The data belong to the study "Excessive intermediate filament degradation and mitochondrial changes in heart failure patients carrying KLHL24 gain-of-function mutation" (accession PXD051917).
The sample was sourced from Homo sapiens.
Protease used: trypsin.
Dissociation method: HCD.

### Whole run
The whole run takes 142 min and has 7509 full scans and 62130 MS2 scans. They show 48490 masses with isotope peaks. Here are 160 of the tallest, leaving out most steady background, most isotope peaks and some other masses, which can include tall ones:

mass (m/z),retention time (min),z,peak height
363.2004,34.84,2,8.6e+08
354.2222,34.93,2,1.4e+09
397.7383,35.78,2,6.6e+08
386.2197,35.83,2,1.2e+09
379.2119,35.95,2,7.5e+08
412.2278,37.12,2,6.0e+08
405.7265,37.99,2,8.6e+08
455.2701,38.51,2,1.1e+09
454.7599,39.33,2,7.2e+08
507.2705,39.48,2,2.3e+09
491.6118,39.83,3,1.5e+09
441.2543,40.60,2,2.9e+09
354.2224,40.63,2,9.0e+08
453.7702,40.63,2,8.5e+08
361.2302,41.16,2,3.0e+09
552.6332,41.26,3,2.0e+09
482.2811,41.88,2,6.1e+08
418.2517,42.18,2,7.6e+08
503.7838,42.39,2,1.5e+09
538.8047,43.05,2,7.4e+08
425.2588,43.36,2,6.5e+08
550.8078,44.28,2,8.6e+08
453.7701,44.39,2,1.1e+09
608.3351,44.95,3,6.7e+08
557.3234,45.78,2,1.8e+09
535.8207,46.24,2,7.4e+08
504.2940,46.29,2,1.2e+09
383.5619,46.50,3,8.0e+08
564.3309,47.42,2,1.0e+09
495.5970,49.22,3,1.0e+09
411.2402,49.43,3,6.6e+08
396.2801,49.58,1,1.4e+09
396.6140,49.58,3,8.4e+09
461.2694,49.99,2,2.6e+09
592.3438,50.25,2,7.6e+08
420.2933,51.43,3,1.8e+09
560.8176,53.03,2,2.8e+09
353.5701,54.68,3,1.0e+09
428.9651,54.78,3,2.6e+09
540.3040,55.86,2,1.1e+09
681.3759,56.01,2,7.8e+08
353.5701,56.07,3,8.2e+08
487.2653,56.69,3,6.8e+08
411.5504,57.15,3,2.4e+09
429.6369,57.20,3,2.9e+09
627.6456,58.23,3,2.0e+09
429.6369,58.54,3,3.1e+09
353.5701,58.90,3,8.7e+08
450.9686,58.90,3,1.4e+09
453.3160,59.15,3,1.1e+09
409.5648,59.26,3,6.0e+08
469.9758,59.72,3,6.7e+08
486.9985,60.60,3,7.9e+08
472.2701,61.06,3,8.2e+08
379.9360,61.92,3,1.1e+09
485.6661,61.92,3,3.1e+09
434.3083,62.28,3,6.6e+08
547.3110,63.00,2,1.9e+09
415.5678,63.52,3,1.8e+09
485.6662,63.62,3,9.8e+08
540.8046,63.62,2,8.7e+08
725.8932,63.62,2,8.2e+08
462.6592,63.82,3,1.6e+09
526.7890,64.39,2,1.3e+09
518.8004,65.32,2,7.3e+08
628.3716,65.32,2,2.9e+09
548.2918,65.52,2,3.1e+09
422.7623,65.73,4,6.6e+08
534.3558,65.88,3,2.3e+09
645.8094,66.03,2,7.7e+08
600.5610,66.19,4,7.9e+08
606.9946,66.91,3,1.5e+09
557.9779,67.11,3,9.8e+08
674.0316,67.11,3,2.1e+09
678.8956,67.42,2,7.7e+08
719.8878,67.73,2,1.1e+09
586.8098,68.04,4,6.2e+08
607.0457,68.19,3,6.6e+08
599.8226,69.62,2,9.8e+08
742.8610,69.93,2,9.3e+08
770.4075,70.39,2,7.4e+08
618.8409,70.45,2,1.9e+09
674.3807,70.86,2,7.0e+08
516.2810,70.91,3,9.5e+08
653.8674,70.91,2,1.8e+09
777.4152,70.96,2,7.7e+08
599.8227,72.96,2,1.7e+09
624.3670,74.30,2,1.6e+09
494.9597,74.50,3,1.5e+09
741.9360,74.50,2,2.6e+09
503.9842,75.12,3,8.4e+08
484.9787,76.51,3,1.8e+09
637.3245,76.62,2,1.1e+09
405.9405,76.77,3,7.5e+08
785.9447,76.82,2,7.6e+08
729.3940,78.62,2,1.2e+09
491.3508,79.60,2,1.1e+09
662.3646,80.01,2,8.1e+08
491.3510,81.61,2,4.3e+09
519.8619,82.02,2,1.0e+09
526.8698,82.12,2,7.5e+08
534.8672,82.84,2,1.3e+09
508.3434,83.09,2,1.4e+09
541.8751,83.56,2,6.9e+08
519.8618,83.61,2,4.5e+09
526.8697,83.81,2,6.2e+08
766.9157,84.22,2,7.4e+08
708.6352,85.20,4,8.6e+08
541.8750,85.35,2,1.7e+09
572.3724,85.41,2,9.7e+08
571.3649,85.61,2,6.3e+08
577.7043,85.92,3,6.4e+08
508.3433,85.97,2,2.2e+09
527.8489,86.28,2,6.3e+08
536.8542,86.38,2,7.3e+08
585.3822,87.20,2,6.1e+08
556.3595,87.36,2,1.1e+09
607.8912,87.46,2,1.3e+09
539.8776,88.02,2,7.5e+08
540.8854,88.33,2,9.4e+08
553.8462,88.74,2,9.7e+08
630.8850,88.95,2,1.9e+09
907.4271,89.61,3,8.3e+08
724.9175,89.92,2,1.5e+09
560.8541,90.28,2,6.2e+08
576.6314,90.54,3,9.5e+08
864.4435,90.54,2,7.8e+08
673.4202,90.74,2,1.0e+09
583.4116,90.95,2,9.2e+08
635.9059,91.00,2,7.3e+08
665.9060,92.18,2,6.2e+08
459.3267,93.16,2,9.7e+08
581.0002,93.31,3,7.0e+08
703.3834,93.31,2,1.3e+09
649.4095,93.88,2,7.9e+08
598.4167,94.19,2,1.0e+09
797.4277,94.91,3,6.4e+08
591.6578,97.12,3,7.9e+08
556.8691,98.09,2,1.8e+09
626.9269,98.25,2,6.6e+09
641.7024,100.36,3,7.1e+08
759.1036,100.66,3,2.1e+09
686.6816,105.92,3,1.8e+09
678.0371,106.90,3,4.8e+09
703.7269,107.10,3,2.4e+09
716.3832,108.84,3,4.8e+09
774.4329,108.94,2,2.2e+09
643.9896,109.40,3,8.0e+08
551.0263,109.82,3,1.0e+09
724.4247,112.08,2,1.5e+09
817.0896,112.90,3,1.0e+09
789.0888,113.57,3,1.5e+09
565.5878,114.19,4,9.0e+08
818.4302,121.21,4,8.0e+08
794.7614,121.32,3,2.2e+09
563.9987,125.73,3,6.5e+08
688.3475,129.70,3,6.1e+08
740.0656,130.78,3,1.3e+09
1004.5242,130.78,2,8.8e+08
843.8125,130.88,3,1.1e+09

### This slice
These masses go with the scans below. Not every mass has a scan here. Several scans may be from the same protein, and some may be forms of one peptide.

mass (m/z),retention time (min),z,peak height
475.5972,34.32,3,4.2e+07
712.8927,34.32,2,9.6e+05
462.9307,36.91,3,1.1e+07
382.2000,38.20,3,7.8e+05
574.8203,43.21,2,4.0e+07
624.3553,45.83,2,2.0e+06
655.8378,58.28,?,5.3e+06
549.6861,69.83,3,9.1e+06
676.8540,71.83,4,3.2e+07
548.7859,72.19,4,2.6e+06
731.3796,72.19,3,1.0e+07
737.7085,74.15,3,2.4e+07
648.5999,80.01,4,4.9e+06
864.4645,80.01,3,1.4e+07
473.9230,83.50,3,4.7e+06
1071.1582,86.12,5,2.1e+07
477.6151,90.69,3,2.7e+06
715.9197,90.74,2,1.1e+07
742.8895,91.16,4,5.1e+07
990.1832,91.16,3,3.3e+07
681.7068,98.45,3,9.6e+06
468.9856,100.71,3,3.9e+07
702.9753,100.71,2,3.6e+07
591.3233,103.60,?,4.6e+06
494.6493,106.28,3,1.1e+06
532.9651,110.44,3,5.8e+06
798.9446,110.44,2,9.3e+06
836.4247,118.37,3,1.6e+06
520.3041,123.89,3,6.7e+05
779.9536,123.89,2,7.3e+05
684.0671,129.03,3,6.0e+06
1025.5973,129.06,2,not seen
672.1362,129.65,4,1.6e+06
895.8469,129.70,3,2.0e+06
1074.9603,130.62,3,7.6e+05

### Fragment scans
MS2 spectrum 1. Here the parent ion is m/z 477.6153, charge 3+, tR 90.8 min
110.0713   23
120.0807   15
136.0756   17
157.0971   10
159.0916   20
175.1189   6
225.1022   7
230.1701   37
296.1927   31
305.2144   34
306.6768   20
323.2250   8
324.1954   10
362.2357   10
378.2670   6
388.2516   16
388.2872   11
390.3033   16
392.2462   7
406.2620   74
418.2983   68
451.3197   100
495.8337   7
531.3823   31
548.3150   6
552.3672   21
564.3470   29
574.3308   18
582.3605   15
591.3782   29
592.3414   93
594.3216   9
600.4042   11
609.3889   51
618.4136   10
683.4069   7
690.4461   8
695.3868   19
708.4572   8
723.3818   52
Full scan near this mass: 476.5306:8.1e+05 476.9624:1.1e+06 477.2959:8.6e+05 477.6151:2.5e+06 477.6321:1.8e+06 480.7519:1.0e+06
Proposed peptides:
- [TMTpro]-TWMVGTK[TMTpro] (prob. 0.99)
Protein: EH domain-containing protein 2 (EHD2, Q9NZN4)
Assigned peaks: y1 = 451.32, y2 = 552.37, y3 = 609.39, y4 = 708.46, b1 = 406.26, b2 = 592.34, b3 = 723.38, y3-H2O = 591.38, y3-H2O++ = 296.19, y4-H2O = 690.45, b2-H2O = 574.33, a1 = 378.27, a2 = 564.35, a3 = 695.39, int. VG = 157.10, imm(W) = 159.09, whole tag = 305.21

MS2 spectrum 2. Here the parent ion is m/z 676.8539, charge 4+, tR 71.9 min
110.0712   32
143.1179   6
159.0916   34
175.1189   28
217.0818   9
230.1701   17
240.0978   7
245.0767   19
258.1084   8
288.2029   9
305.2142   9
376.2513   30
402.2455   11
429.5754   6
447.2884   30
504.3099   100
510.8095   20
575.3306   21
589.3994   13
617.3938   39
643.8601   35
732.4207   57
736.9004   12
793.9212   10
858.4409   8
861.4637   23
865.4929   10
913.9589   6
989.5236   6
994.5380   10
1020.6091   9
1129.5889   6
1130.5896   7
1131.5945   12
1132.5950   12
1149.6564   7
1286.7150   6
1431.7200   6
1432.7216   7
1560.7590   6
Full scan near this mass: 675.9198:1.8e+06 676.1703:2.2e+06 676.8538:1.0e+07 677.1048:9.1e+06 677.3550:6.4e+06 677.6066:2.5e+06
Proposed peptides:
- [TMTpro]-AAGIDEQENWHEGK[TMTpro]ENIR (prob. 0.99)
Protein: Cytosol aminopeptidase (LAP3, P28838)
Assigned peaks: y1 = 175.12, y2 = 288.20, y3 = 402.25, y6 = 1020.61, y6++ = 510.81, y7 = 1149.66, y7++ = 575.33, y8 = 1286.72, y8++ = 643.86, y8+++ = 429.58, y9++ = 736.90, y10++ = 793.92, y11++ = 858.44, b1 = 376.25, b2 = 447.29, b3 = 504.31, b4 = 617.39, b5 = 732.42, b6 = 861.46, b7 = 989.52, y12-NH3++ = 913.96, a4 = 589.40, int. DE-CO = 217.08, int. EQ-H2O = 240.10, int. DE = 245.08, int. EQ = 258.11, imm(H) = 110.07, imm(W) = 159.09, whole tag = 305.21

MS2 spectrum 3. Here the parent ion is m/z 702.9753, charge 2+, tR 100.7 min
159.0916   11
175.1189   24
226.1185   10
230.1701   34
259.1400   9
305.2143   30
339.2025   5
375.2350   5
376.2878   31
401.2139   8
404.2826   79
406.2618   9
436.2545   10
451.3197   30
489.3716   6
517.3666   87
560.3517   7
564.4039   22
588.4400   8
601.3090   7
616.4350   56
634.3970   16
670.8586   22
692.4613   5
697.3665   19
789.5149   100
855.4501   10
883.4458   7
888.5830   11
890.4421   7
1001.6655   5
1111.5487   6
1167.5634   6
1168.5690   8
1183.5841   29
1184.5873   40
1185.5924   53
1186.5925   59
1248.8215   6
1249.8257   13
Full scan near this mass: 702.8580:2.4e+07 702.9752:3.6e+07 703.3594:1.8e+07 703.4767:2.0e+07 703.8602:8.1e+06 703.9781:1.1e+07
Proposed peptides:
- [TMTpro]-VIVPQLK[TMTpro] (prob. 0.99)
Protein: Aminomethyltransferase, mitochondrial (AMT, P48728)
Assigned peaks: y1 = 451.32, y2 = 564.40, y3 = 692.46, y4 = 789.51, y5 = 888.58, y6 = 1001.67, b1 = 404.28, b2 = 517.37, b3 = 616.44, a1 = 376.29, a2 = 489.37, a3 = 588.44, int. PQ = 226.12, int. PQL = 339.20, whole tag = 305.21

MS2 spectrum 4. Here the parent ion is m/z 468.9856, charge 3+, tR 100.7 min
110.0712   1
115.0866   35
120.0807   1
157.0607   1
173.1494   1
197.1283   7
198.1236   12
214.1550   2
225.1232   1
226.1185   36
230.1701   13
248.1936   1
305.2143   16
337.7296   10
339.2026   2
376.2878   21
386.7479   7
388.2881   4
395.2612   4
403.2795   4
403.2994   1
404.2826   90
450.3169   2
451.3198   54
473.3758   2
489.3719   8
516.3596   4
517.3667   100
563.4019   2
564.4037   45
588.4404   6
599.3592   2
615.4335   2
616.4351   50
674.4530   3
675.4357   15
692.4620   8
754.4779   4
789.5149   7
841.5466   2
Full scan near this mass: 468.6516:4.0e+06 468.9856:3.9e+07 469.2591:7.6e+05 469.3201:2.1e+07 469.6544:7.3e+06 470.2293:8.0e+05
Same neutral mass as scan 3, at another charge and at about the same time. Recurring here: scan 3's b1, b2, b3, y1, y2, y3 and y4.
Proposed peptides:
- [TMTpro]-VIVPQLK[TMTpro] (prob. 0.99)
Protein: Aminomethyltransferase, mitochondrial (AMT, P48728)
Assigned peaks: y1 = 451.32, y2 = 564.40, y3 = 692.46, y4 = 789.51, y4++ = 395.26, b1 = 404.28, b2 = 517.37, b3 = 616.44, b5 = 841.55, y3-H2O = 674.45, y3-NH3 = 675.44, y4-NH3++ = 386.75, a1 = 376.29, a2 = 489.37, a3 = 588.44, int. VP = 197.13, int. PQ-CO = 198.12, int. PQ = 226.12, int. PQL = 339.20, whole tag = 305.21

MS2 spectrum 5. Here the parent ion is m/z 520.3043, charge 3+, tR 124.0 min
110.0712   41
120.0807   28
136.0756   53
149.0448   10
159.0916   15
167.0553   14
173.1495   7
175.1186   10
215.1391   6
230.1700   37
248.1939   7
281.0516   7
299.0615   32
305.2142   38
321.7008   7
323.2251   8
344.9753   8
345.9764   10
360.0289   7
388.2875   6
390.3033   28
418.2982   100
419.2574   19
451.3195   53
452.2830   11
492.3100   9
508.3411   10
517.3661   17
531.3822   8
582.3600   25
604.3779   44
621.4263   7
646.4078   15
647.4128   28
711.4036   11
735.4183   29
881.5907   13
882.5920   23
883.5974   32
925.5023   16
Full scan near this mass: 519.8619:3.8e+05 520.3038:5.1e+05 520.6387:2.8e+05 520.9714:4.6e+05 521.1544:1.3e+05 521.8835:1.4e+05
Proposed peptides:
- [TMTpro]-IWMLEMK[TMTpro] (prob. 0.98)
Protein: Zinc finger ZZ-type and EF-hand domain-containing protein 1 (ZZEF1, O43149)
Assigned peaks: y1 = 451.32, y2 = 582.36, y3 = 711.40, b1 = 418.30, b2 = 604.38, b3 = 735.42, a1 = 390.30, imm(W) = 159.09, whole tag = 305.21

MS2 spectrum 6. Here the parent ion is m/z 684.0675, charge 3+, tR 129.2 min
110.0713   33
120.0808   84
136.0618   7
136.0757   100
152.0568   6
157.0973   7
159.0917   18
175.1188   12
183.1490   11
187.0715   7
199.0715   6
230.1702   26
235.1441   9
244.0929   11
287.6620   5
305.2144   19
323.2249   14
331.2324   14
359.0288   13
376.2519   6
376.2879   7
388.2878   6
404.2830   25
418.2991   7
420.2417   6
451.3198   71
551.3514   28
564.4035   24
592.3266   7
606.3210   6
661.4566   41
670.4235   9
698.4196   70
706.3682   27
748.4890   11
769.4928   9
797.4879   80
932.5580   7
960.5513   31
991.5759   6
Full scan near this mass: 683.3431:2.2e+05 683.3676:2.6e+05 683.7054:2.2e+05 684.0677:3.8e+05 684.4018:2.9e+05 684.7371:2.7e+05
Proposed peptides:
- [TMTpro]-VFFVYVGGESPLK[TMTpro] (prob. 0.99)
Protein: Protein disulfide-isomerase TMX3 (TMX3, Q96JJ7)
Assigned peaks: y1 = 451.32, y2 = 564.40, y3 = 661.46, y3++ = 331.23, y4 = 748.49, y7 = 991.58, b1 = 404.28, b2 = 551.35, b3 = 698.42, b4 = 797.49, b5 = 960.55, a1 = 376.29, a3 = 670.42, a4 = 769.49, a5 = 932.56, int. VG = 157.10, int. GE = 187.07, int. GGE = 244.09, imm(F) = 120.08, imm(Y) = 136.08, whole tag = 305.21

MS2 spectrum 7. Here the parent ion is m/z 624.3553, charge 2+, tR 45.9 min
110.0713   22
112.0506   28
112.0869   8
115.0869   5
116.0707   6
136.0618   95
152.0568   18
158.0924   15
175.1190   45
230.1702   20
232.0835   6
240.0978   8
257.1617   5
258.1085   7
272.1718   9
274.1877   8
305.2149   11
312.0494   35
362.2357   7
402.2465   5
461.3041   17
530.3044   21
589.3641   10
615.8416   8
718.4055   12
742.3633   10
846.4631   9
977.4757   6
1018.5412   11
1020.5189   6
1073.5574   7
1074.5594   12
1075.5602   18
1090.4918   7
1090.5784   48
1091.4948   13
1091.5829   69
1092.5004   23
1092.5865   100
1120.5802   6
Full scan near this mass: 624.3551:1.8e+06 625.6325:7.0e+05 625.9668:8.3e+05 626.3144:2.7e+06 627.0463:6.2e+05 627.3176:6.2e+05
Proposed peptides:
- [TMTpro]-GVQEQQVR (prob. 0.99)
Protein: Zinc finger and SCAN domain-containing protein 26 (ZSCAN26, Q16670)
Assigned peaks: y1 = 175.12, y2 = 274.19, y3 = 402.25, y4 = 530.30, b1 = 362.24, b2 = 461.30, b3 = 589.36, b4 = 718.41, b5 = 846.46, y1-NH3 = 158.09, y2-NH3 = 257.16, parent-NH3++ = 615.84, imm(R-NH3) = 112.09, whole tag = 305.21

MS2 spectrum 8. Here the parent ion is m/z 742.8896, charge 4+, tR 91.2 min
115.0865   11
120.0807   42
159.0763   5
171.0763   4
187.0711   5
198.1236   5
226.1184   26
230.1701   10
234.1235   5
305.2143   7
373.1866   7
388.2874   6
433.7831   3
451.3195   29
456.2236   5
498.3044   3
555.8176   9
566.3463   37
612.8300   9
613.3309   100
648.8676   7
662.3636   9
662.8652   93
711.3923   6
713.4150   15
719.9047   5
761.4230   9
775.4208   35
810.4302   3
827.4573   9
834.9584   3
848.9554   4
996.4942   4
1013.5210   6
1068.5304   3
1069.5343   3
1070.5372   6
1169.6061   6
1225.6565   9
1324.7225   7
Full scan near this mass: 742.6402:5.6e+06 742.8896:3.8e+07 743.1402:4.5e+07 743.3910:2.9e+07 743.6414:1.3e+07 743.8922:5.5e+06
Proposed peptides:
- [TMTpro]-EK[TMTpro]EDDVPQFTSAGENFDK[TMTpro] (prob. 0.99)
Protein: Cytosol aminopeptidase (LAP3, P28838)
Assigned peaks: y1 = 451.32, y2 = 566.35, y3 = 713.42, y4 = 827.46, y6 = 1013.52, b2++ = 433.78, b3++ = 498.30, b4++ = 555.82, b5 = 1225.66, b5++ = 613.33, b6 = 1324.72, b6++ = 662.87, b7++ = 711.39, b8++ = 775.42, b9++ = 848.96, y4-NH3 = 810.43, y6-NH3 = 996.49, int. SA = 159.08, int. GE = 187.07, int. PQ-CO = 198.12, int. PQ = 226.12, int. PQF = 373.19, imm(F) = 120.08, whole tag = 305.21

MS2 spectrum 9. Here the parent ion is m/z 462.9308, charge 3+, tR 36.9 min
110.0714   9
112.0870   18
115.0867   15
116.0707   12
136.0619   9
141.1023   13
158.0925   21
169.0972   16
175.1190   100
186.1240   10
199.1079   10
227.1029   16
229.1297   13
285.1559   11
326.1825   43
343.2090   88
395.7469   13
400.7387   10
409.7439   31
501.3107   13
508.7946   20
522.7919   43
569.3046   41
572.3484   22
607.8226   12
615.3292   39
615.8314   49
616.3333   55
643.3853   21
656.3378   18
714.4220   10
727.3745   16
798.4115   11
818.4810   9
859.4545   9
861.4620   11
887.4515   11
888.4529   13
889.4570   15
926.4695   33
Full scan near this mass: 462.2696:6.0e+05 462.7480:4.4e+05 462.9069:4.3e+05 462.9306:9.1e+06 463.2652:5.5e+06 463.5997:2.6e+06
Proposed peptides:
- [TMTpro]-RGAAASPEPAR (prob. 0.99)
Protein: Matrix-remodeling-associated protein 7 (MXRA7, P84157)
Assigned peaks: y1 = 175.12, y3 = 343.21, y5 = 569.30, y5++ = 285.16, y6 = 656.34, y7 = 727.37, y8 = 798.41, y10 = 926.47, b6 = 818.48, b6++ = 409.74, b8++ = 522.79, y1-NH3 = 158.09, y2-NH3 = 229.13, y3-NH3 = 326.18, b2-NH3 = 501.31, b3-NH3 = 572.35, b4-NH3 = 643.39, b5-NH3 = 714.42, b6-H2O++ = 400.74, int. PA-CO = 141.10, int. PA = 169.10, int. PE-CO = 199.11, int. PE = 227.10, imm(R-NH3) = 112.09

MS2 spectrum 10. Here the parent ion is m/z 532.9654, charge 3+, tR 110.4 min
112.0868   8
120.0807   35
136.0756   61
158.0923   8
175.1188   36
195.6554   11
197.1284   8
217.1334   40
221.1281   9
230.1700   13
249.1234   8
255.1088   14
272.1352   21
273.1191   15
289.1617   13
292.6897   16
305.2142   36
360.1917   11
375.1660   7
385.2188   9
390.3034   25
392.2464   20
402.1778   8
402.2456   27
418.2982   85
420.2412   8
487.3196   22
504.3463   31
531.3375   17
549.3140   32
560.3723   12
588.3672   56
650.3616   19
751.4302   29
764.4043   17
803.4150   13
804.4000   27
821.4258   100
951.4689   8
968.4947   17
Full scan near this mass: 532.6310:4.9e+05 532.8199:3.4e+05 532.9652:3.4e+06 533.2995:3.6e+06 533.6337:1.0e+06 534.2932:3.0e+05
Proposed peptides:
- [TMTpro]-LNPFGNTFLNR (prob. 0.99)
Protein: EH domain-containing protein 2 (EHD2, Q9NZN4)
Assigned peaks: y1 = 175.12, y2 = 289.16, y3 = 402.25, y4 = 549.31, y5 = 650.36, y6 = 764.40, y7 = 821.43, y8 = 968.49, b1 = 418.30, y1-NH3 = 158.09, y2-NH3 = 272.14, y3-NH3 = 385.22, y7-H2O = 803.42, y7-NH3 = 804.40, y8-NH3 = 951.47, a1 = 390.30, a2 = 504.35, int. TF-CO = 221.13, int. TF = 249.12, int. GNT-H2O = 255.11, int. GNT = 273.12, imm(R-NH3) = 112.09, imm(F) = 120.08, whole tag = 305.21

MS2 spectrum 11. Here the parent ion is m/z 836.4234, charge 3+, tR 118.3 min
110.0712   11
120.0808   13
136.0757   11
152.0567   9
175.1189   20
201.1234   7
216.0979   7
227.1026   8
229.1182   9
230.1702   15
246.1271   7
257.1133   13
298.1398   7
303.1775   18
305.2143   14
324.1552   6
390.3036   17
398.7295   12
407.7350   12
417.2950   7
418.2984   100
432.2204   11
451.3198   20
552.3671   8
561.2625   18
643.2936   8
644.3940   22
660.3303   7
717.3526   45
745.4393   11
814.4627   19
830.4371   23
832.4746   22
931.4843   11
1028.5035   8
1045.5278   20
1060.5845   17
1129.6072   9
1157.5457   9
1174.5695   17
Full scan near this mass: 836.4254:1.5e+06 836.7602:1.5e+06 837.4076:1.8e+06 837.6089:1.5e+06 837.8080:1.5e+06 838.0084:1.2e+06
Proposed peptides:
- [TMTpro]-IPETSLDC[Carbamidomethyl]LENTLGVEEQR (prob. 0.99)
Protein: Dynamin-binding protein (DNMBP, Q6XZF7)
Assigned peaks: y1 = 175.12, y2 = 303.18, y3 = 432.22, y4 = 561.26, y5 = 660.33, y6 = 717.35, y7 = 830.44, y8 = 931.48, y9 = 1045.53, y10 = 1174.57, b1 = 418.30, b3 = 644.39, b4 = 745.44, b5 = 832.47, b7 = 1060.58, y9-NH3 = 1028.50, y10-NH3 = 1157.55, b5-H2O = 814.46, a1 = 390.30, int. SL = 201.12, int. NT = 216.10, int. PE = 227.10, int. LD = 229.12, int. PETSLD = 643.29, whole tag = 305.21

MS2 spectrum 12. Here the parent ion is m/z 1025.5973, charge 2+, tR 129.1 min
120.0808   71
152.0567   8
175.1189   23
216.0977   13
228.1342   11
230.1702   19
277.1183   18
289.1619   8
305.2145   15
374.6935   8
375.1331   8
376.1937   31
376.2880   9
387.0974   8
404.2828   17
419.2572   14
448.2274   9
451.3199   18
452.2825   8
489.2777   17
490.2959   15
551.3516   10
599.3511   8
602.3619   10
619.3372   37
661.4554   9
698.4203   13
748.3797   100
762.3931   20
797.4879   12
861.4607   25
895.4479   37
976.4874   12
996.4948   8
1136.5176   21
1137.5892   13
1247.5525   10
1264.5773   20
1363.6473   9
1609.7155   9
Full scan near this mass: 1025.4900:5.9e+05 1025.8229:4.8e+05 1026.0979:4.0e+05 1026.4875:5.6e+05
The same neutral mass as scan 6, in a different charge state and at about the same time. Shared peaks include scan 6's b1, b2, b3, b4, y1 and y3.
Proposed peptides:
- [TMTpro]-VFFVYVGGESPLK[TMTpro] (prob. 0.99)
Protein: Protein disulfide-isomerase TMX3 (TMX3, Q96JJ7)
Assigned peaks: y1 = 451.32, y3 = 661.46, b1 = 404.28, b2 = 551.35, b3 = 698.42, b4 = 797.49, a1 = 376.29, imm(F) = 120.08, whole tag = 305.21
Probably mixed in: [TMTpro]-NAEEFELTNIDMVQC[Carbamidomethyl]DVC[Carbamidomethyl]LLSNR, charge 3, m/z 1025.49; its peaks: y1 = 175.12, y2 = 289.16, y3 = 376.19, y4 = 489.28, b2 = 490.30, y5 = 602.36, b3 = 619.34, b4 = 748.38, y6 = 762.39, y7 = 861.46, b5 = 895.45, y8 = 976.49, y9 = 1136.52, y10 = 1264.58, y11 = 1363.65, y13 = 1609.72

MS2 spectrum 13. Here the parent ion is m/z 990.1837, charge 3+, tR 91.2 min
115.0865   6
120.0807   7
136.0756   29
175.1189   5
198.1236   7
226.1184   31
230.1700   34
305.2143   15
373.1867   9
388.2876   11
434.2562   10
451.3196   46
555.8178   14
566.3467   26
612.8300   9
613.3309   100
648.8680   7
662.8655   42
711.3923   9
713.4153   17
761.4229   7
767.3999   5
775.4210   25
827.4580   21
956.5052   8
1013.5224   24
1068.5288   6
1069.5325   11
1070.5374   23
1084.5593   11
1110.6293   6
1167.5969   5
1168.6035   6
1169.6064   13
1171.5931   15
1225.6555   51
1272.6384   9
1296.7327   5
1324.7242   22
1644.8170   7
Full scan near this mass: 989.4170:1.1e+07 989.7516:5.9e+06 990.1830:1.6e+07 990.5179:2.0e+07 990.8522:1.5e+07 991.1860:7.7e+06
Same neutral mass as scan 8, at another charge and at about the same time. Recurring here: scan 8's b6++, b7++, b8++, y1, y2, y3, y4 and y6.
Proposed peptides:
- [TMTpro]-EK[TMTpro]EDDVPQFTSAGENFDK[TMTpro] (prob. 0.99)
Protein: Cytosol aminopeptidase (LAP3, P28838)
Assigned peaks: y1 = 451.32, y2 = 566.35, y3 = 713.42, y4 = 827.46, y5 = 956.51, y6 = 1013.52, y7 = 1084.56, y8 = 1171.59, y9 = 1272.64, y12 = 1644.82, b1 = 434.26, b4 = 1110.63, b4++ = 555.82, b5 = 1225.66, b5++ = 613.33, b6 = 1324.72, b6++ = 662.87, b7++ = 711.39, b8++ = 775.42, a6 = 1296.73, int. PQ-CO = 198.12, int. PQ = 226.12, int. PQF = 373.19, imm(F) = 120.08, whole tag = 305.21

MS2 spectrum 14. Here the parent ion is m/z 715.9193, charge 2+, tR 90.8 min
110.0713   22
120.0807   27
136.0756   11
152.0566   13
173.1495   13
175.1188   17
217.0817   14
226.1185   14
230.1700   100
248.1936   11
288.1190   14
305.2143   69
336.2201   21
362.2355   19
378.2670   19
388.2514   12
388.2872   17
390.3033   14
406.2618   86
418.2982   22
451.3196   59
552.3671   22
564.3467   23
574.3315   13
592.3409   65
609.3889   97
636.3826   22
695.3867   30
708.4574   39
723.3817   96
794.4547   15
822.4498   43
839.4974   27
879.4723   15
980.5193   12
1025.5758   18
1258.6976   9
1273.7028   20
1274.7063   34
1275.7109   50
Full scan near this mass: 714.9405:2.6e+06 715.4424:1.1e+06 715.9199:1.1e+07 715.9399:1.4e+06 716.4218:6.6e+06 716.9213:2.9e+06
The same neutral mass as scan 1, at another charge and at about the same time. Shared peaks include that scan's b1, b2, b3, y1, y2, y3 and y4.
Proposed peptides:
- [TMTpro]-TWMVGTK[TMTpro] (prob. 0.99)
Protein: EH domain-containing protein 2 (EHD2, Q9NZN4)
Assigned peaks: y1 = 451.32, y2 = 552.37, y3 = 609.39, y4 = 708.46, y5 = 839.50, y6 = 1025.58, b1 = 406.26, b2 = 592.34, b3 = 723.38, b4 = 822.45, b5 = 879.47, b6 = 980.52, b2-H2O = 574.33, a1 = 378.27, a2 = 564.35, a3 = 695.39, a4 = 794.45, whole tag = 305.21

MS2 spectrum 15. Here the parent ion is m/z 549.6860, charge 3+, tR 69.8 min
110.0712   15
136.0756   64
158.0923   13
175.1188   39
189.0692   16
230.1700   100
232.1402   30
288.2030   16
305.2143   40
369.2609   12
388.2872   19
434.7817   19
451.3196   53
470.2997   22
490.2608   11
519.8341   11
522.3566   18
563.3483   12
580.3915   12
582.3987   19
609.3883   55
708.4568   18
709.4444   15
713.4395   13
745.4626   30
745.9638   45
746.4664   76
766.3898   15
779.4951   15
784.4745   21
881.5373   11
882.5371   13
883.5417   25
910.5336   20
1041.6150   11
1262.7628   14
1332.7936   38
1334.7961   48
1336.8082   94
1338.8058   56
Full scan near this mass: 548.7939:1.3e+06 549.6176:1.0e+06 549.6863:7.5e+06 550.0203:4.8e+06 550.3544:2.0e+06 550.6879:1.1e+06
Proposed peptides:
- [TMTpro]-K[TMTpro]MAVSAK[TMTpro] (prob. 0.99)
Protein: Cytosol aminopeptidase (LAP3, P28838)
Assigned peaks: y1 = 451.32, y2 = 522.36, y3 = 609.39, y4 = 708.46, y5 = 779.50, y6 = 910.53, b1++ = 369.26, b2++ = 434.78, b3++ = 470.30, b4++ = 519.83, b5++ = 563.35, whole tag = 305.21

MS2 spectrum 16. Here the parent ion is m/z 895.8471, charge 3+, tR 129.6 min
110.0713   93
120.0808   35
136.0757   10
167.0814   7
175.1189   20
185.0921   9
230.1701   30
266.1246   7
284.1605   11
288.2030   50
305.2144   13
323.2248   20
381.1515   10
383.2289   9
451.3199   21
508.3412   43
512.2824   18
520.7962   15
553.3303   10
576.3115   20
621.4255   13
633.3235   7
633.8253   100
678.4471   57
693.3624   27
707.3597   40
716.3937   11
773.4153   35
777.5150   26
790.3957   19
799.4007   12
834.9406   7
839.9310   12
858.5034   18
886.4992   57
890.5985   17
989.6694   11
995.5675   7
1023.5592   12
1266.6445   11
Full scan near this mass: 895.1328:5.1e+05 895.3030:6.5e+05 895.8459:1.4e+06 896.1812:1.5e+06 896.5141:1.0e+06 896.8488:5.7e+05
Proposed peptides:
- [TMTpro]-TFYGLHQDFPSVVLVGLGK[TMTpro] (prob. 0.99)
Protein: Cytosol aminopeptidase (LAP3, P28838)
Assigned peaks: y1 = 451.32, y2 = 508.34, y3 = 621.43, y4 = 678.45, y5 = 777.52, y6 = 890.60, y7 = 989.67, b2 = 553.33, b3 = 716.39, b4 = 773.42, b5 = 886.50, b6 = 1023.56, b6++ = 512.28, b7++ = 576.31, b8 = 1266.64, b8++ = 633.83, b9++ = 707.36, b11++ = 799.40, b11-H2O++ = 790.40, b12-H2O++ = 839.93, a5 = 858.50, a6 = 995.57, int. PS-H2O = 167.08, int. PS = 185.09, int. HQ = 266.12, int. PSV = 284.16, int. HQD = 381.15, int. PSVV = 383.23, imm(H) = 110.07, imm(F) = 120.08, imm(Y) = 136.08, whole tag = 305.21

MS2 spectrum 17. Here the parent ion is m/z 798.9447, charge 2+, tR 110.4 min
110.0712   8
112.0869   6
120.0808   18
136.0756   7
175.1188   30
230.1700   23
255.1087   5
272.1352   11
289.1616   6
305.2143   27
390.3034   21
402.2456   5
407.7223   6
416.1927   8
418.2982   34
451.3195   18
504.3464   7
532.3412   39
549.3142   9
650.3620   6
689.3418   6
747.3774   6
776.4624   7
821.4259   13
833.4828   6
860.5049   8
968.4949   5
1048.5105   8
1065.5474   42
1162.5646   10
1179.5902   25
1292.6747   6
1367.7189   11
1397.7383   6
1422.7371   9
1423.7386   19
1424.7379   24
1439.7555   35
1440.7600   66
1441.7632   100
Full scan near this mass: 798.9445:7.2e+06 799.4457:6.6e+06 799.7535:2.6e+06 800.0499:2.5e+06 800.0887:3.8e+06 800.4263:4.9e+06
The same neutral mass as scan 10, in a different charge state and at about the same time. Recurring here: scan 10's b1, y1, y2, y3, y4, y5, y7 and y8.
Proposed peptides:
- [TMTpro]-LNPFGNTFLNR (prob. 0.99)
Protein: EH domain-containing protein 2 (EHD2, Q9NZN4)
Assigned peaks: y1 = 175.12, y2 = 289.16, y3 = 402.25, y4 = 549.31, y5 = 650.36, y7 = 821.43, y8 = 968.49, y9 = 1065.55, y10 = 1179.59, b1 = 418.30, b2 = 532.34, b4 = 776.46, b5 = 833.48, y2-NH3 = 272.14, y6-NH3 = 747.38, y10-NH3 = 1162.56, a1 = 390.30, a2 = 504.35, int. NPFG = 416.19, imm(R-NH3) = 112.09, imm(F) = 120.08, whole tag = 305.21

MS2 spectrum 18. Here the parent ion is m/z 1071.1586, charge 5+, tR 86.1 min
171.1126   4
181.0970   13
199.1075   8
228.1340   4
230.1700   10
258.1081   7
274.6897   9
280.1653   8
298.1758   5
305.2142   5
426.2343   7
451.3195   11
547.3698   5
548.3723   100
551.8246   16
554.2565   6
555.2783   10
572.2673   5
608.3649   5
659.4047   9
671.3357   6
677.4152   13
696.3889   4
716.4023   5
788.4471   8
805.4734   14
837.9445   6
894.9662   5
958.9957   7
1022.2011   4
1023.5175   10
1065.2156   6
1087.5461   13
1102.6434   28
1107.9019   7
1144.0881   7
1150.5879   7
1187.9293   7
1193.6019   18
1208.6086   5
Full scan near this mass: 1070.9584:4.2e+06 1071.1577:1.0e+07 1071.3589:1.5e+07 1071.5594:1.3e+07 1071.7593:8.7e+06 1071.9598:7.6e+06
Proposed peptides:
- [TMTpro]-YEVSK[TMTpro]SENENQEQIEESK[TMTpro]EQQEPSSGGSVVPTVQEPK[TMTpro] selected as M+1 (prob. 0.95)
Protein: Protein disulfide-isomerase TMX3 (TMX3, Q96JJ7)
Assigned peaks: y1 = 451.32, y2 = 548.37, y2++ = 274.69, y3 = 677.42, y4 = 805.47, y7 = 1102.64, y7++ = 551.82, b3 = 696.39, b5++ = 608.36, b7++ = 716.40, b9++ = 837.94, b10++ = 894.97, b11++ = 959.00, b12++ = 1023.52, b13++ = 1087.55, b14++ = 1144.09, b15++ = 1208.61, b18+++ = 1022.20, b19+++ = 1065.22, b20+++ = 1107.90, b21+++ = 1150.59, b22+++ = 1193.60, y3-H2O = 659.40, y4-NH3 = 788.45, int. PT-CO = 171.11, int. PT-H2O = 181.10, int. PT = 199.11, int. VQ = 228.13, int. QE = 258.11, int. VPT-H2O = 280.17, int. VPT = 298.18, int. PTVQ = 426.23, int. PTVQE = 555.28, whole tag = 305.21

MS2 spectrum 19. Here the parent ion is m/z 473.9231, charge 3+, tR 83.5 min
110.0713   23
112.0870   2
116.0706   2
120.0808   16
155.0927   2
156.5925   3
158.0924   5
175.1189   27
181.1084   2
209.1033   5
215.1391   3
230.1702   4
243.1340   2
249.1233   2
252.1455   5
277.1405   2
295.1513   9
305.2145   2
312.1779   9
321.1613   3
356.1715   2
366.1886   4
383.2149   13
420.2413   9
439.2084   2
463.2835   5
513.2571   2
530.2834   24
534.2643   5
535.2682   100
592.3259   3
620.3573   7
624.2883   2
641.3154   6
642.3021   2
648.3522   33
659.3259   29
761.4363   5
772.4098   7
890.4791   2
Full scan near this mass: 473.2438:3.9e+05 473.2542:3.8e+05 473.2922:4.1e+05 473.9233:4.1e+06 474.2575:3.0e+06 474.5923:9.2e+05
Proposed peptides:
- [TMTpro]-DDIIEFAHR (prob. 0.99)
Protein: Protein disulfide-isomerase TMX3 (TMX3, Q96JJ7)
Assigned peaks: y1 = 175.12, y2 = 312.18, y2++ = 156.59, y3 = 383.21, y4 = 530.28, y5 = 659.33, y6 = 772.41, b1 = 420.24, b2 = 535.27, b3 = 648.35, b4 = 761.44, b5 = 890.48, y1-NH3 = 158.09, y2-NH3 = 295.15, y3-NH3 = 366.19, y4-NH3 = 513.26, y5-H2O = 641.32, y5-NH3 = 642.30, y5-H2O++ = 321.16, a3 = 620.36, int. AH-CO = 181.11, int. AH = 209.10, int. IE-CO = 215.14, int. IE = 243.13, int. FAH = 356.17, imm(H) = 110.07, imm(R-NH3) = 112.09, imm(F) = 120.08, whole tag = 305.21

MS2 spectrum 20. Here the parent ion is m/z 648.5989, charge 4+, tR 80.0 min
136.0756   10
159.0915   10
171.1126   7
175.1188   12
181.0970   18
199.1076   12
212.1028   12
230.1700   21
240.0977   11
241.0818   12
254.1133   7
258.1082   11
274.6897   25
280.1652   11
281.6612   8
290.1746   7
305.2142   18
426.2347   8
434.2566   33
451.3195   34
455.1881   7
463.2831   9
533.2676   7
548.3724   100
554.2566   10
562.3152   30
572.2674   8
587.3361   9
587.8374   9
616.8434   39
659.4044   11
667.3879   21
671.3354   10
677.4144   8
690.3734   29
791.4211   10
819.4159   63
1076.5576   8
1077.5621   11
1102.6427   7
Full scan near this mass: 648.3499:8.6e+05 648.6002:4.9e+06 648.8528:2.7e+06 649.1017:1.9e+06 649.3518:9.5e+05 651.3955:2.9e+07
Proposed peptides:
- [TMTpro]-EQQEPSSGGSVVPTVQEPK[TMTpro] (prob. 0.90)
Protein: Protein disulfide-isomerase TMX3 (TMX3, Q96JJ7)
Assigned peaks: y1 = 451.32, y2 = 548.37, y2++ = 274.69, y3 = 677.41, y7 = 1102.64, b1 = 434.26, b2 = 562.32, b3 = 690.37, b4 = 819.42, y3-H2O = 659.40, a4 = 791.42, int. PT-CO = 171.11, int. PT-H2O = 181.10, int. PT = 199.11, int. QE-H2O = 240.10, int. QE = 258.11, int. PTVQ = 426.23, whole tag = 305.21

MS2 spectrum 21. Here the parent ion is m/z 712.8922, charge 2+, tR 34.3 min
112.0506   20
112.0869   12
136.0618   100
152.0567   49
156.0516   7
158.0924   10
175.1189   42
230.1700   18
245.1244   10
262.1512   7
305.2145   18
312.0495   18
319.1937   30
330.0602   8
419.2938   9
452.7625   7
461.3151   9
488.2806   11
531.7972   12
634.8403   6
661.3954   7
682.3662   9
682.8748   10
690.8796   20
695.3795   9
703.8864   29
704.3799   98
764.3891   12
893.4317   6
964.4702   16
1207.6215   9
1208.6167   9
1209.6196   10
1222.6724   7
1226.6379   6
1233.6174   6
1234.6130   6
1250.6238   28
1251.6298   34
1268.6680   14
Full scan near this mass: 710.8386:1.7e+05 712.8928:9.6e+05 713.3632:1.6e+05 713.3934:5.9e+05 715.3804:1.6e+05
Proposed peptides:
- [TMTpro]-RAEATAASTSR (prob. 0.99)
Protein: Synaptosomal-associated protein 29 (SNAP29, O95721)
Assigned peaks: y1 = 175.12, y2 = 262.15, y8 = 764.39, y9 = 893.43, y10 = 964.47, b1 = 461.32, b3 = 661.40, b6++ = 452.76, b7++ = 488.28, b8++ = 531.80, y1-NH3 = 158.09, y2-NH3 = 245.12, parent-H2O++ = 703.89, parent-NH3++ = 704.38, imm(R-NH3) = 112.09, whole tag = 305.21

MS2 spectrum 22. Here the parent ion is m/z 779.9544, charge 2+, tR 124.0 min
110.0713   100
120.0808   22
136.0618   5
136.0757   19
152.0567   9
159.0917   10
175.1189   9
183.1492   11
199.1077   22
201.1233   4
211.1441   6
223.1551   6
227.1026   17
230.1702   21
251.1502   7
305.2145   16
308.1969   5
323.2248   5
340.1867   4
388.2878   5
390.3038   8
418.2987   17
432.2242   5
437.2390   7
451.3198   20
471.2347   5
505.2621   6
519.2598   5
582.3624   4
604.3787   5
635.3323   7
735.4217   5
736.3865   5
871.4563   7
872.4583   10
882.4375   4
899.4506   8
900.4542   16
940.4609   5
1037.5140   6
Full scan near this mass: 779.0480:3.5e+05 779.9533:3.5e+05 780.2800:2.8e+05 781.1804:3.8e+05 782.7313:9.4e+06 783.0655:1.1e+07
Same neutral mass as scan 5, in a different charge state and at about the same time. Shared peaks include scan 5's b1, b2, b3, y1 and y2.
Proposed peptides:
- [TMTpro]-IWMLEMK[TMTpro] (prob. 0.90)
Protein: Zinc finger ZZ-type and EF-hand domain-containing protein 1 (ZZEF1, O43149)
Assigned peaks: y1 = 451.32, y2 = 582.36, b1 = 418.30, b2 = 604.38, b3 = 735.42, a1 = 390.30, imm(W) = 159.09, whole tag = 305.21

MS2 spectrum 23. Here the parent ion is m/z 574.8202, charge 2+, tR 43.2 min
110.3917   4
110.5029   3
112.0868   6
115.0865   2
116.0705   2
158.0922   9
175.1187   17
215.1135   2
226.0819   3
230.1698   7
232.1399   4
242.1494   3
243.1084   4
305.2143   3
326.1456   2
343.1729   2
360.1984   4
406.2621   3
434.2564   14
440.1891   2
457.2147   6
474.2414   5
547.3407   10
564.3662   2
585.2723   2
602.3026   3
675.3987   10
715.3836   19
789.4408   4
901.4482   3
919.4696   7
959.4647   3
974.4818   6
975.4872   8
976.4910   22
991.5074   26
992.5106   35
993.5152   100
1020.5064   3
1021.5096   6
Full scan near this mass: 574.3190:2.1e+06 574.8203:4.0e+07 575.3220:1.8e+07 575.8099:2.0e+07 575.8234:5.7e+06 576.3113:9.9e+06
Proposed peptides:
- [TMTpro]-ELQNQGR (prob. 0.99)
Protein: Aminomethyltransferase, mitochondrial (AMT, P48728) (or a close relative)
Assigned peaks: y1 = 175.12, y2 = 232.14, y3 = 360.20, y4 = 474.24, y5 = 602.30, y6 = 715.38, b1 = 434.26, b2 = 547.34, b3 = 675.40, b4 = 789.44, y1-NH3 = 158.09, y2-NH3 = 215.11, y3-NH3 = 343.17, y4-NH3 = 457.21, y5-NH3 = 585.27, a1 = 406.26, imm(R-NH3) = 112.09, whole tag = 305.21

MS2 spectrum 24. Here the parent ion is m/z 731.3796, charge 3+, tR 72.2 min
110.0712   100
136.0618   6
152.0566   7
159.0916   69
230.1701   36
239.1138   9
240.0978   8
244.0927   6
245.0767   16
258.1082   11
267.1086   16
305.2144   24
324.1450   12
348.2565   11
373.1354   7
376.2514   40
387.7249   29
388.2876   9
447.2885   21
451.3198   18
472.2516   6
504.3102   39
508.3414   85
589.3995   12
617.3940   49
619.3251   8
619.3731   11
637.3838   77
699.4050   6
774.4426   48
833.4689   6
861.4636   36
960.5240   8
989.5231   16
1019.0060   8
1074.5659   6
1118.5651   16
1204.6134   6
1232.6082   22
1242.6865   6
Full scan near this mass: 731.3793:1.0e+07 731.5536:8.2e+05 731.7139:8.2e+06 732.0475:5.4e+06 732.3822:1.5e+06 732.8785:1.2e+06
Relative to scan 2, this peptide measures about 512.27 Da lighter. The peaks in common include scan 2's b1, b2, b3, b4, b6 and b7. Shifted by that mass, divided by the ion's charge: scan 2's y6 to 508.34 (y2 here), y7 to 637.38 (y3 here), y8 to 774.44 (y4 here), y8++ to 387.72 (y4++ here).
Proposed peptides:
- [TMTpro]-AAGIDEQENWHEGK[TMTpro] (prob. 0.99)
Protein: Cytosol aminopeptidase (LAP3, P28838)
Assigned peaks: y1 = 451.32, y2 = 508.34, y3 = 637.38, y4 = 774.44, y4++ = 387.72, y5 = 960.52, y6 = 1074.57, b1 = 376.25, b2 = 447.29, b3 = 504.31, b4 = 617.39, b6 = 861.46, b7 = 989.52, b8 = 1118.57, b9 = 1232.61, y3-H2O = 619.37, y5-NH3++ = 472.25, a1 = 348.26, a4 = 589.40, a6 = 833.47, a9 = 1204.61, int. HE-CO = 239.11, int. EQ-H2O = 240.10, int. EN = 244.09, int. DE = 245.08, int. EQ = 258.11, int. HE = 267.11, int. WH = 324.15, int. DEQ = 373.14, imm(H) = 110.07, imm(W) = 159.09, whole tag = 305.21

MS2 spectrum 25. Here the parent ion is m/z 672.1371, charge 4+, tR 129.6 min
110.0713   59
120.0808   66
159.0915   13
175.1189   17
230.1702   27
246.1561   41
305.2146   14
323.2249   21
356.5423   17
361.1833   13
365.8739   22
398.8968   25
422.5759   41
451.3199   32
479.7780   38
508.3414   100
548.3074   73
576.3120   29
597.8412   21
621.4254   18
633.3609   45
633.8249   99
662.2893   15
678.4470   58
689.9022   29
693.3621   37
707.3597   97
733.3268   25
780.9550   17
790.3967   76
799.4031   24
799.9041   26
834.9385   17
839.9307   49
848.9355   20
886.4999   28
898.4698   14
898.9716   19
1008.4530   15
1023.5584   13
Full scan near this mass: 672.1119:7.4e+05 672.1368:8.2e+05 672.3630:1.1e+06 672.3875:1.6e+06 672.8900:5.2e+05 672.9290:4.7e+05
Same neutral mass as scan 16, in a different charge state and at about the same time. Recurring here: scan 16's b7++, b8++, b9++, b11++, y1, y2, y3 and y4.
Proposed peptides:
- [TMTpro]-TFYGLHQDFPSVVLVGLGK[TMTpro] (prob. 0.99)
Protein: Cytosol aminopeptidase (LAP3, P28838)
Assigned peaks: y1 = 451.32, y2 = 508.34, y3 = 621.43, y4 = 678.45, b5 = 886.50, b6 = 1023.56, b7++ = 576.31, b8++ = 633.82, b9++ = 707.36, b11++ = 799.40, b12++ = 848.94, b13++ = 898.47, b11-H2O++ = 790.40, b12-H2O++ = 839.93, imm(H) = 110.07, imm(F) = 120.08, whole tag = 305.21, b11++ isotope = 799.90, b13++ isotope = 898.97

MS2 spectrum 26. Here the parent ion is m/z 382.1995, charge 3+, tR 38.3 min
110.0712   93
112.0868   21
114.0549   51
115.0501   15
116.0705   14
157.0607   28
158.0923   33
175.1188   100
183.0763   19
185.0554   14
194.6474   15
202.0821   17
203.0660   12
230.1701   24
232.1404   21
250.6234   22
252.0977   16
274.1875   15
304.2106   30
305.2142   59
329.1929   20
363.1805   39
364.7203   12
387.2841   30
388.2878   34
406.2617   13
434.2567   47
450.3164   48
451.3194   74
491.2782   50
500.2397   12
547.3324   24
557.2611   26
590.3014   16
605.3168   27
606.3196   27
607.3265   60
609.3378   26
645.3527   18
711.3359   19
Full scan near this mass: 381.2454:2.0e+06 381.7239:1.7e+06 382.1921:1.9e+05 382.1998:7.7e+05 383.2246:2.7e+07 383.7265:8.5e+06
Proposed peptides:
- [TMTpro]-EGPGHMGR (prob. 0.99)
Protein: Dynamin-binding protein (DNMBP, Q6XZF7)
Assigned peaks: y1 = 175.12, y2 = 232.14, y3 = 363.18, y4 = 500.24, y4++ = 250.62, y5 = 557.26, y7 = 711.34, b1 = 434.26, b2 = 491.28, b4 = 645.35, y1-NH3 = 158.09, a1 = 406.26, imm(H) = 110.07, imm(R-NH3) = 112.09, whole tag = 305.21

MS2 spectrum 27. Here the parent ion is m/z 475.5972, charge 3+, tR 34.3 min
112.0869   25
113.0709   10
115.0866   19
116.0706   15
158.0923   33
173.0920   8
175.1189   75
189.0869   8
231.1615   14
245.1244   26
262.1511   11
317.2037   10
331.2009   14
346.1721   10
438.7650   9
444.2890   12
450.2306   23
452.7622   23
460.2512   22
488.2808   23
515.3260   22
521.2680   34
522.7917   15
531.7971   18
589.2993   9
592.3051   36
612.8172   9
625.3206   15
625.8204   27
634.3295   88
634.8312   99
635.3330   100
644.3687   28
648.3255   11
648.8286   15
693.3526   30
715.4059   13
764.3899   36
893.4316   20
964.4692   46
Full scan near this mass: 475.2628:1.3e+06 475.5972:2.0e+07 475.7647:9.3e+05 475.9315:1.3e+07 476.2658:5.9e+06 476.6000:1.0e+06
The same neutral mass as scan 21, at another charge and at about the same time. Shared peaks include scan 21's b6++, b7++, b8++, y1, y2, y8, y9 and y10.
Proposed peptides:
- [TMTpro]-RAEATAASTSR (prob. 0.99)
Protein: Synaptosomal-associated protein 29 (SNAP29, O95721)
Assigned peaks: y1 = 175.12, y2 = 262.15, y4 = 450.23, y5 = 521.27, y6 = 592.31, y7 = 693.35, y8 = 764.39, y9 = 893.43, y10 = 964.47, b1++ = 231.16, b3++ = 331.20, b6++ = 452.76, b7++ = 488.28, b8++ = 531.80, y1-NH3 = 158.09, y2-NH3 = 245.12, y3-NH3 = 346.17, b2-NH3 = 515.33, b3-NH3 = 644.37, b4-NH3 = 715.41, b8-H2O++ = 522.79, int. AT = 173.09, int. ST = 189.09, imm(R-NH3) = 112.09

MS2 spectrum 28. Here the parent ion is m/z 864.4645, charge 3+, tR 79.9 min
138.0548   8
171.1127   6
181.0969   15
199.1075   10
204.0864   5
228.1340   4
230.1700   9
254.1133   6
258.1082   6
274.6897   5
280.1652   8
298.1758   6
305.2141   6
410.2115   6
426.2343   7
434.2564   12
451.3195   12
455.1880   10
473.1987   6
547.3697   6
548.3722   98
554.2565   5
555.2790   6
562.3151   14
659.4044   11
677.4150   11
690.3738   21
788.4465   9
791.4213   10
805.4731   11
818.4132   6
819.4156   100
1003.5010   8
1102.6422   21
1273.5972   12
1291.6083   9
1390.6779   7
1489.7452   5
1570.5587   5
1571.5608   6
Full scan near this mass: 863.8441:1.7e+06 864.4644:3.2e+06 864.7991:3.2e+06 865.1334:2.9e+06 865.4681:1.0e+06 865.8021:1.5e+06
The same neutral mass as scan 20, at another charge and at about the same time. Shared peaks include scan 20's b2, b3, b4, y1, y2, y2++, y3 and y7.
Proposed peptides:
- [TMTpro]-EQQEPSSGGSVVPTVQEPK[TMTpro] (prob. 0.99)
Protein: Protein disulfide-isomerase TMX3 (TMX3, Q96JJ7)
Assigned peaks: y1 = 451.32, y2 = 548.37, y2++ = 274.69, y3 = 677.42, y4 = 805.47, y7 = 1102.64, b1 = 434.26, b2 = 562.32, b3 = 690.37, b4 = 819.42, b6 = 1003.50, b10 = 1291.61, b11 = 1390.68, b12 = 1489.75, y3-H2O = 659.40, y4-NH3 = 788.45, b10-H2O = 1273.60, a4 = 791.42, int. PT-CO = 171.11, int. PT-H2O = 181.10, int. PT = 199.11, int. VQ = 228.13, int. QE = 258.11, int. VPT-H2O = 280.17, int. VPT = 298.18, int. PTVQ = 426.23, int. PSSGGS = 473.20, int. PTVQE = 555.28, whole tag = 305.21

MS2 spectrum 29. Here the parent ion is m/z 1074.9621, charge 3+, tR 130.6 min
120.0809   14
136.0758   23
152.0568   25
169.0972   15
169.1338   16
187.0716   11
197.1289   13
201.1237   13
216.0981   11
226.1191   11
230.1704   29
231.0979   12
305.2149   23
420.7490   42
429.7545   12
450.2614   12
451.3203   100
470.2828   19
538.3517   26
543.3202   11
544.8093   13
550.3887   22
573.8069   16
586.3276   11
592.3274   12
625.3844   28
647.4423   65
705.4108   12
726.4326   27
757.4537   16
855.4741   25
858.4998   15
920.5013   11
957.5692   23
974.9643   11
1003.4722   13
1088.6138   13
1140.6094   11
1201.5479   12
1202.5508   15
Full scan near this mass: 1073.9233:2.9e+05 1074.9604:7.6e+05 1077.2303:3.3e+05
Proposed peptides: unknown

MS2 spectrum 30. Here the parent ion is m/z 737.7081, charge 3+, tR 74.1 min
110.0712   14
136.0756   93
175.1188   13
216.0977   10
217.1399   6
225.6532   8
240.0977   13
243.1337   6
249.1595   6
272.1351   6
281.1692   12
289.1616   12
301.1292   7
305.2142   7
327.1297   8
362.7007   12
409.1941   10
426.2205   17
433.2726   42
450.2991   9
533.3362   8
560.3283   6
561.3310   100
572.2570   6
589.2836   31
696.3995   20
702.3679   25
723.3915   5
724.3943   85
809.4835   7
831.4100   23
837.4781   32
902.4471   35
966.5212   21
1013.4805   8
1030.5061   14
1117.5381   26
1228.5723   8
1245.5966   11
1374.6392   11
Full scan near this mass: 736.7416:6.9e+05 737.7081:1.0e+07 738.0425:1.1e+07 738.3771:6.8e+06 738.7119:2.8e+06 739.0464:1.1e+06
Proposed peptides:
- [TMTpro]-QQYIEQSQAEIYHNR (prob. 0.99)
Protein: Complex I assembly factor TIMMDC1, mitochondrial (TIMMDC1, Q9NPL8)
Assigned peaks: y1 = 175.12, y2 = 289.16, y3 = 426.22, y4 = 589.28, y5 = 702.37, y6 = 831.41, y7 = 902.45, y8 = 1030.51, y9 = 1117.54, y10 = 1245.60, y11 = 1374.64, b1 = 433.27, b2 = 561.33, b3 = 724.39, b4 = 837.48, b5 = 966.52, y2-NH3 = 272.14, y3-NH3 = 409.19, y4-NH3 = 572.26, y8-NH3 = 1013.48, y10-NH3 = 1228.57, a2 = 533.34, a3 = 696.40, a4 = 809.48, int. QS = 216.10, int. IE = 243.13, int. YH = 301.13, imm(H) = 110.07, imm(Y) = 136.08, whole tag = 305.21

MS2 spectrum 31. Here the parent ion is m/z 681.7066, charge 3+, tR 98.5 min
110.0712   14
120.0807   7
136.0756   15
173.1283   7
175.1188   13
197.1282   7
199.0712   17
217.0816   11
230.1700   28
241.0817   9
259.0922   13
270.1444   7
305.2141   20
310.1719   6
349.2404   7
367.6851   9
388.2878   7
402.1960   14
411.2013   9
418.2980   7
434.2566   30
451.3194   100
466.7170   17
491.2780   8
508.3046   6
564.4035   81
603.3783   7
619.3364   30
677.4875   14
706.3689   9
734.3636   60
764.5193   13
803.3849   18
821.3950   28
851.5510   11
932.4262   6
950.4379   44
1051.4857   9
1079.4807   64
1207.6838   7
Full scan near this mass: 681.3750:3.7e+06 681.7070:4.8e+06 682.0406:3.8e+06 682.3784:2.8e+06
Proposed peptides:
- [TMTpro]-EGQDSEELSSLIK[TMTpro] (prob. 0.99)
Protein: Hormone-sensitive lipase (LIPE, Q05469)
Assigned peaks: y1 = 451.32, y2 = 564.40, y3 = 677.49, y4 = 764.52, y5 = 851.55, b1 = 434.26, b2 = 491.28, b3 = 619.34, b4 = 734.36, b5 = 821.40, b6 = 950.44, b7 = 1079.48, b5-H2O = 803.38, b6-H2O = 932.43, a4 = 706.37, a7 = 1051.49, int. SE-H2O = 199.07, int. SE = 217.08, int. EE-H2O = 241.08, int. EE = 259.09, whole tag = 305.21

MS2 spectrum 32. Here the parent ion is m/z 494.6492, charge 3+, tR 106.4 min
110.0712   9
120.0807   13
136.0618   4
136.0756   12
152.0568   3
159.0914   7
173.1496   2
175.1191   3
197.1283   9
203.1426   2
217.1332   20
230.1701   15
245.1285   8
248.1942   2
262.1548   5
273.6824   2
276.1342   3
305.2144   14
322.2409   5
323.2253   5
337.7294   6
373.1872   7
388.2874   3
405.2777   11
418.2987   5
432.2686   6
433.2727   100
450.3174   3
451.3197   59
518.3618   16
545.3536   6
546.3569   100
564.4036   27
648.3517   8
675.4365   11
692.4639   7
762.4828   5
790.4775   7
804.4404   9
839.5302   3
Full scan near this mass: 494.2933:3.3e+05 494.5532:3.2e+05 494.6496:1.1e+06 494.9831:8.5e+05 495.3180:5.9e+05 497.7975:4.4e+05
Proposed peptides:
- [TMTpro]-QLPFQLK[TMTpro] (prob. 0.99)
Protein: Zinc finger ZZ-type and EF-hand domain-containing protein 1 (ZZEF1, O43149)
Assigned peaks: y1 = 451.32, y2 = 564.40, y3 = 692.46, y4 = 839.53, b1 = 433.27, b2 = 546.36, b4 = 790.48, y3-NH3 = 675.44, a1 = 405.28, a2 = 518.36, a4 = 762.48, int. PF-CO = 217.13, int. PF = 245.13, int. FQ = 276.13, int. PFQ = 373.19, imm(F) = 120.08, whole tag = 305.21

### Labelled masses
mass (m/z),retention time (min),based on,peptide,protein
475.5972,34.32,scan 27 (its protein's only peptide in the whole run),[TMTpro]-RAEATAASTSR,SNAP29 (rests on one peptide)
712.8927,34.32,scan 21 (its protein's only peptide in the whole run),[TMTpro]-RAEATAASTSR,SNAP29 (rests on one peptide)
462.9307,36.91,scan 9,[TMTpro]-RGAAASPEPAR,MXRA7
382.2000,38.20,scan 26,[TMTpro]-EGPGHMGR,DNMBP
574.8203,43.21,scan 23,[TMTpro]-ELQNQGR,AMT (or a close relative)
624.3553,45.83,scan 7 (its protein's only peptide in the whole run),[TMTpro]-GVQEQQVR,ZSCAN26 (rests on one peptide)
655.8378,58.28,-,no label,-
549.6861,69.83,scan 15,[TMTpro]-K[TMTpro]MAVSAK[TMTpro],LAP3
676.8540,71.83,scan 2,[TMTpro]-AAGIDEQENWHEGK[TMTpro]ENIR,LAP3
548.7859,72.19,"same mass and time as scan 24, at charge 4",[TMTpro]-AAGIDEQENWHEGK[TMTpro],LAP3
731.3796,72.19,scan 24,[TMTpro]-AAGIDEQENWHEGK[TMTpro],LAP3
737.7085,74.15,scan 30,[TMTpro]-QQYIEQSQAEIYHNR,TIMMDC1
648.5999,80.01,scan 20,[TMTpro]-EQQEPSSGGSVVPTVQEPK[TMTpro],TMX3
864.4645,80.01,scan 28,[TMTpro]-EQQEPSSGGSVVPTVQEPK[TMTpro],TMX3
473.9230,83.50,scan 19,[TMTpro]-DDIIEFAHR,TMX3
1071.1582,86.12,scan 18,[TMTpro]-YEVSK[TMTpro]SENENQEQIEESK[TMTpro]EQQEPSSGGSVVPTVQEPK[TMTpro] selected as M+1,TMX3
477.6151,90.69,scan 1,[TMTpro]-TWMVGTK[TMTpro],EHD2
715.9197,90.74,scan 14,[TMTpro]-TWMVGTK[TMTpro],EHD2
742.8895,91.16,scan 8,[TMTpro]-EK[TMTpro]EDDVPQFTSAGENFDK[TMTpro],LAP3
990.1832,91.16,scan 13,[TMTpro]-EK[TMTpro]EDDVPQFTSAGENFDK[TMTpro],LAP3
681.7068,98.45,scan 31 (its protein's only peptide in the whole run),[TMTpro]-EGQDSEELSSLIK[TMTpro],LIPE (rests on one peptide)
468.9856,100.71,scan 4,[TMTpro]-VIVPQLK[TMTpro],AMT
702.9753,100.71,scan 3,[TMTpro]-VIVPQLK[TMTpro],AMT
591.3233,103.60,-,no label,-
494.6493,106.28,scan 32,[TMTpro]-QLPFQLK[TMTpro],ZZEF1
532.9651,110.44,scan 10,[TMTpro]-LNPFGNTFLNR,EHD2
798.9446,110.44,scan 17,[TMTpro]-LNPFGNTFLNR,EHD2
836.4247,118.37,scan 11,[TMTpro]-IPETSLDC[Carbamidomethyl]LENTLGVEEQR,DNMBP
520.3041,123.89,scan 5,[TMTpro]-IWMLEMK[TMTpro],ZZEF1
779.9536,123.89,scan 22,[TMTpro]-IWMLEMK[TMTpro],ZZEF1
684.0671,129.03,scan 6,[TMTpro]-VFFVYVGGESPLK[TMTpro],TMX3
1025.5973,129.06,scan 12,[TMTpro]-VFFVYVGGESPLK[TMTpro],TMX3
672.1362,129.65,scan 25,[TMTpro]-TFYGLHQDFPSVVLVGLGK[TMTpro],LAP3
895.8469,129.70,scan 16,[TMTpro]-TFYGLHQDFPSVVLVGLGK[TMTpro],LAP3
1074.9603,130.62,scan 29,no label,-

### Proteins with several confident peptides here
- Scans 1, 10, 14 and 17: 2 peptides of EH domain-containing protein 2 (EHD2, Q9NZN4). These scans cover residues 125-135 and 474-480 of its 543 residues.
- Scans 2, 8, 13, 15, 16, 24 and 25: 5 peptides of Cytosol aminopeptidase (LAP3, P28838). These scans cover residues 44-61, 85-103, 105-122 and 170-176 of its 519 residues.
- Scans 3, 4 and 23: 2 peptides of Aminomethyltransferase, mitochondrial (AMT, P48728). These scans cover residues 162-168 and 307-313 of its 403 residues. 1 of the peptides could also come from a close relative.
- Scans 5, 22 and 32: 2 peptides of Zinc finger ZZ-type and EF-hand domain-containing protein 1 (ZZEF1, O43149). These scans cover residues 1383-1389 and 2232-2238 of its 2961 residues.
- Scans 6, 12, 18, 19, 20 and 28: 4 peptides of Protein disulfide-isomerase TMX3 (TMX3, Q96JJ7). These scans cover residues 120-128, 152-164 and 410-446 of its 454 residues.
- Scans 11 and 26: 2 peptides of Dynamin-binding protein (DNMBP, Q6XZF7). These scans cover residues 320-338 and 676-683 of its 1577 residues.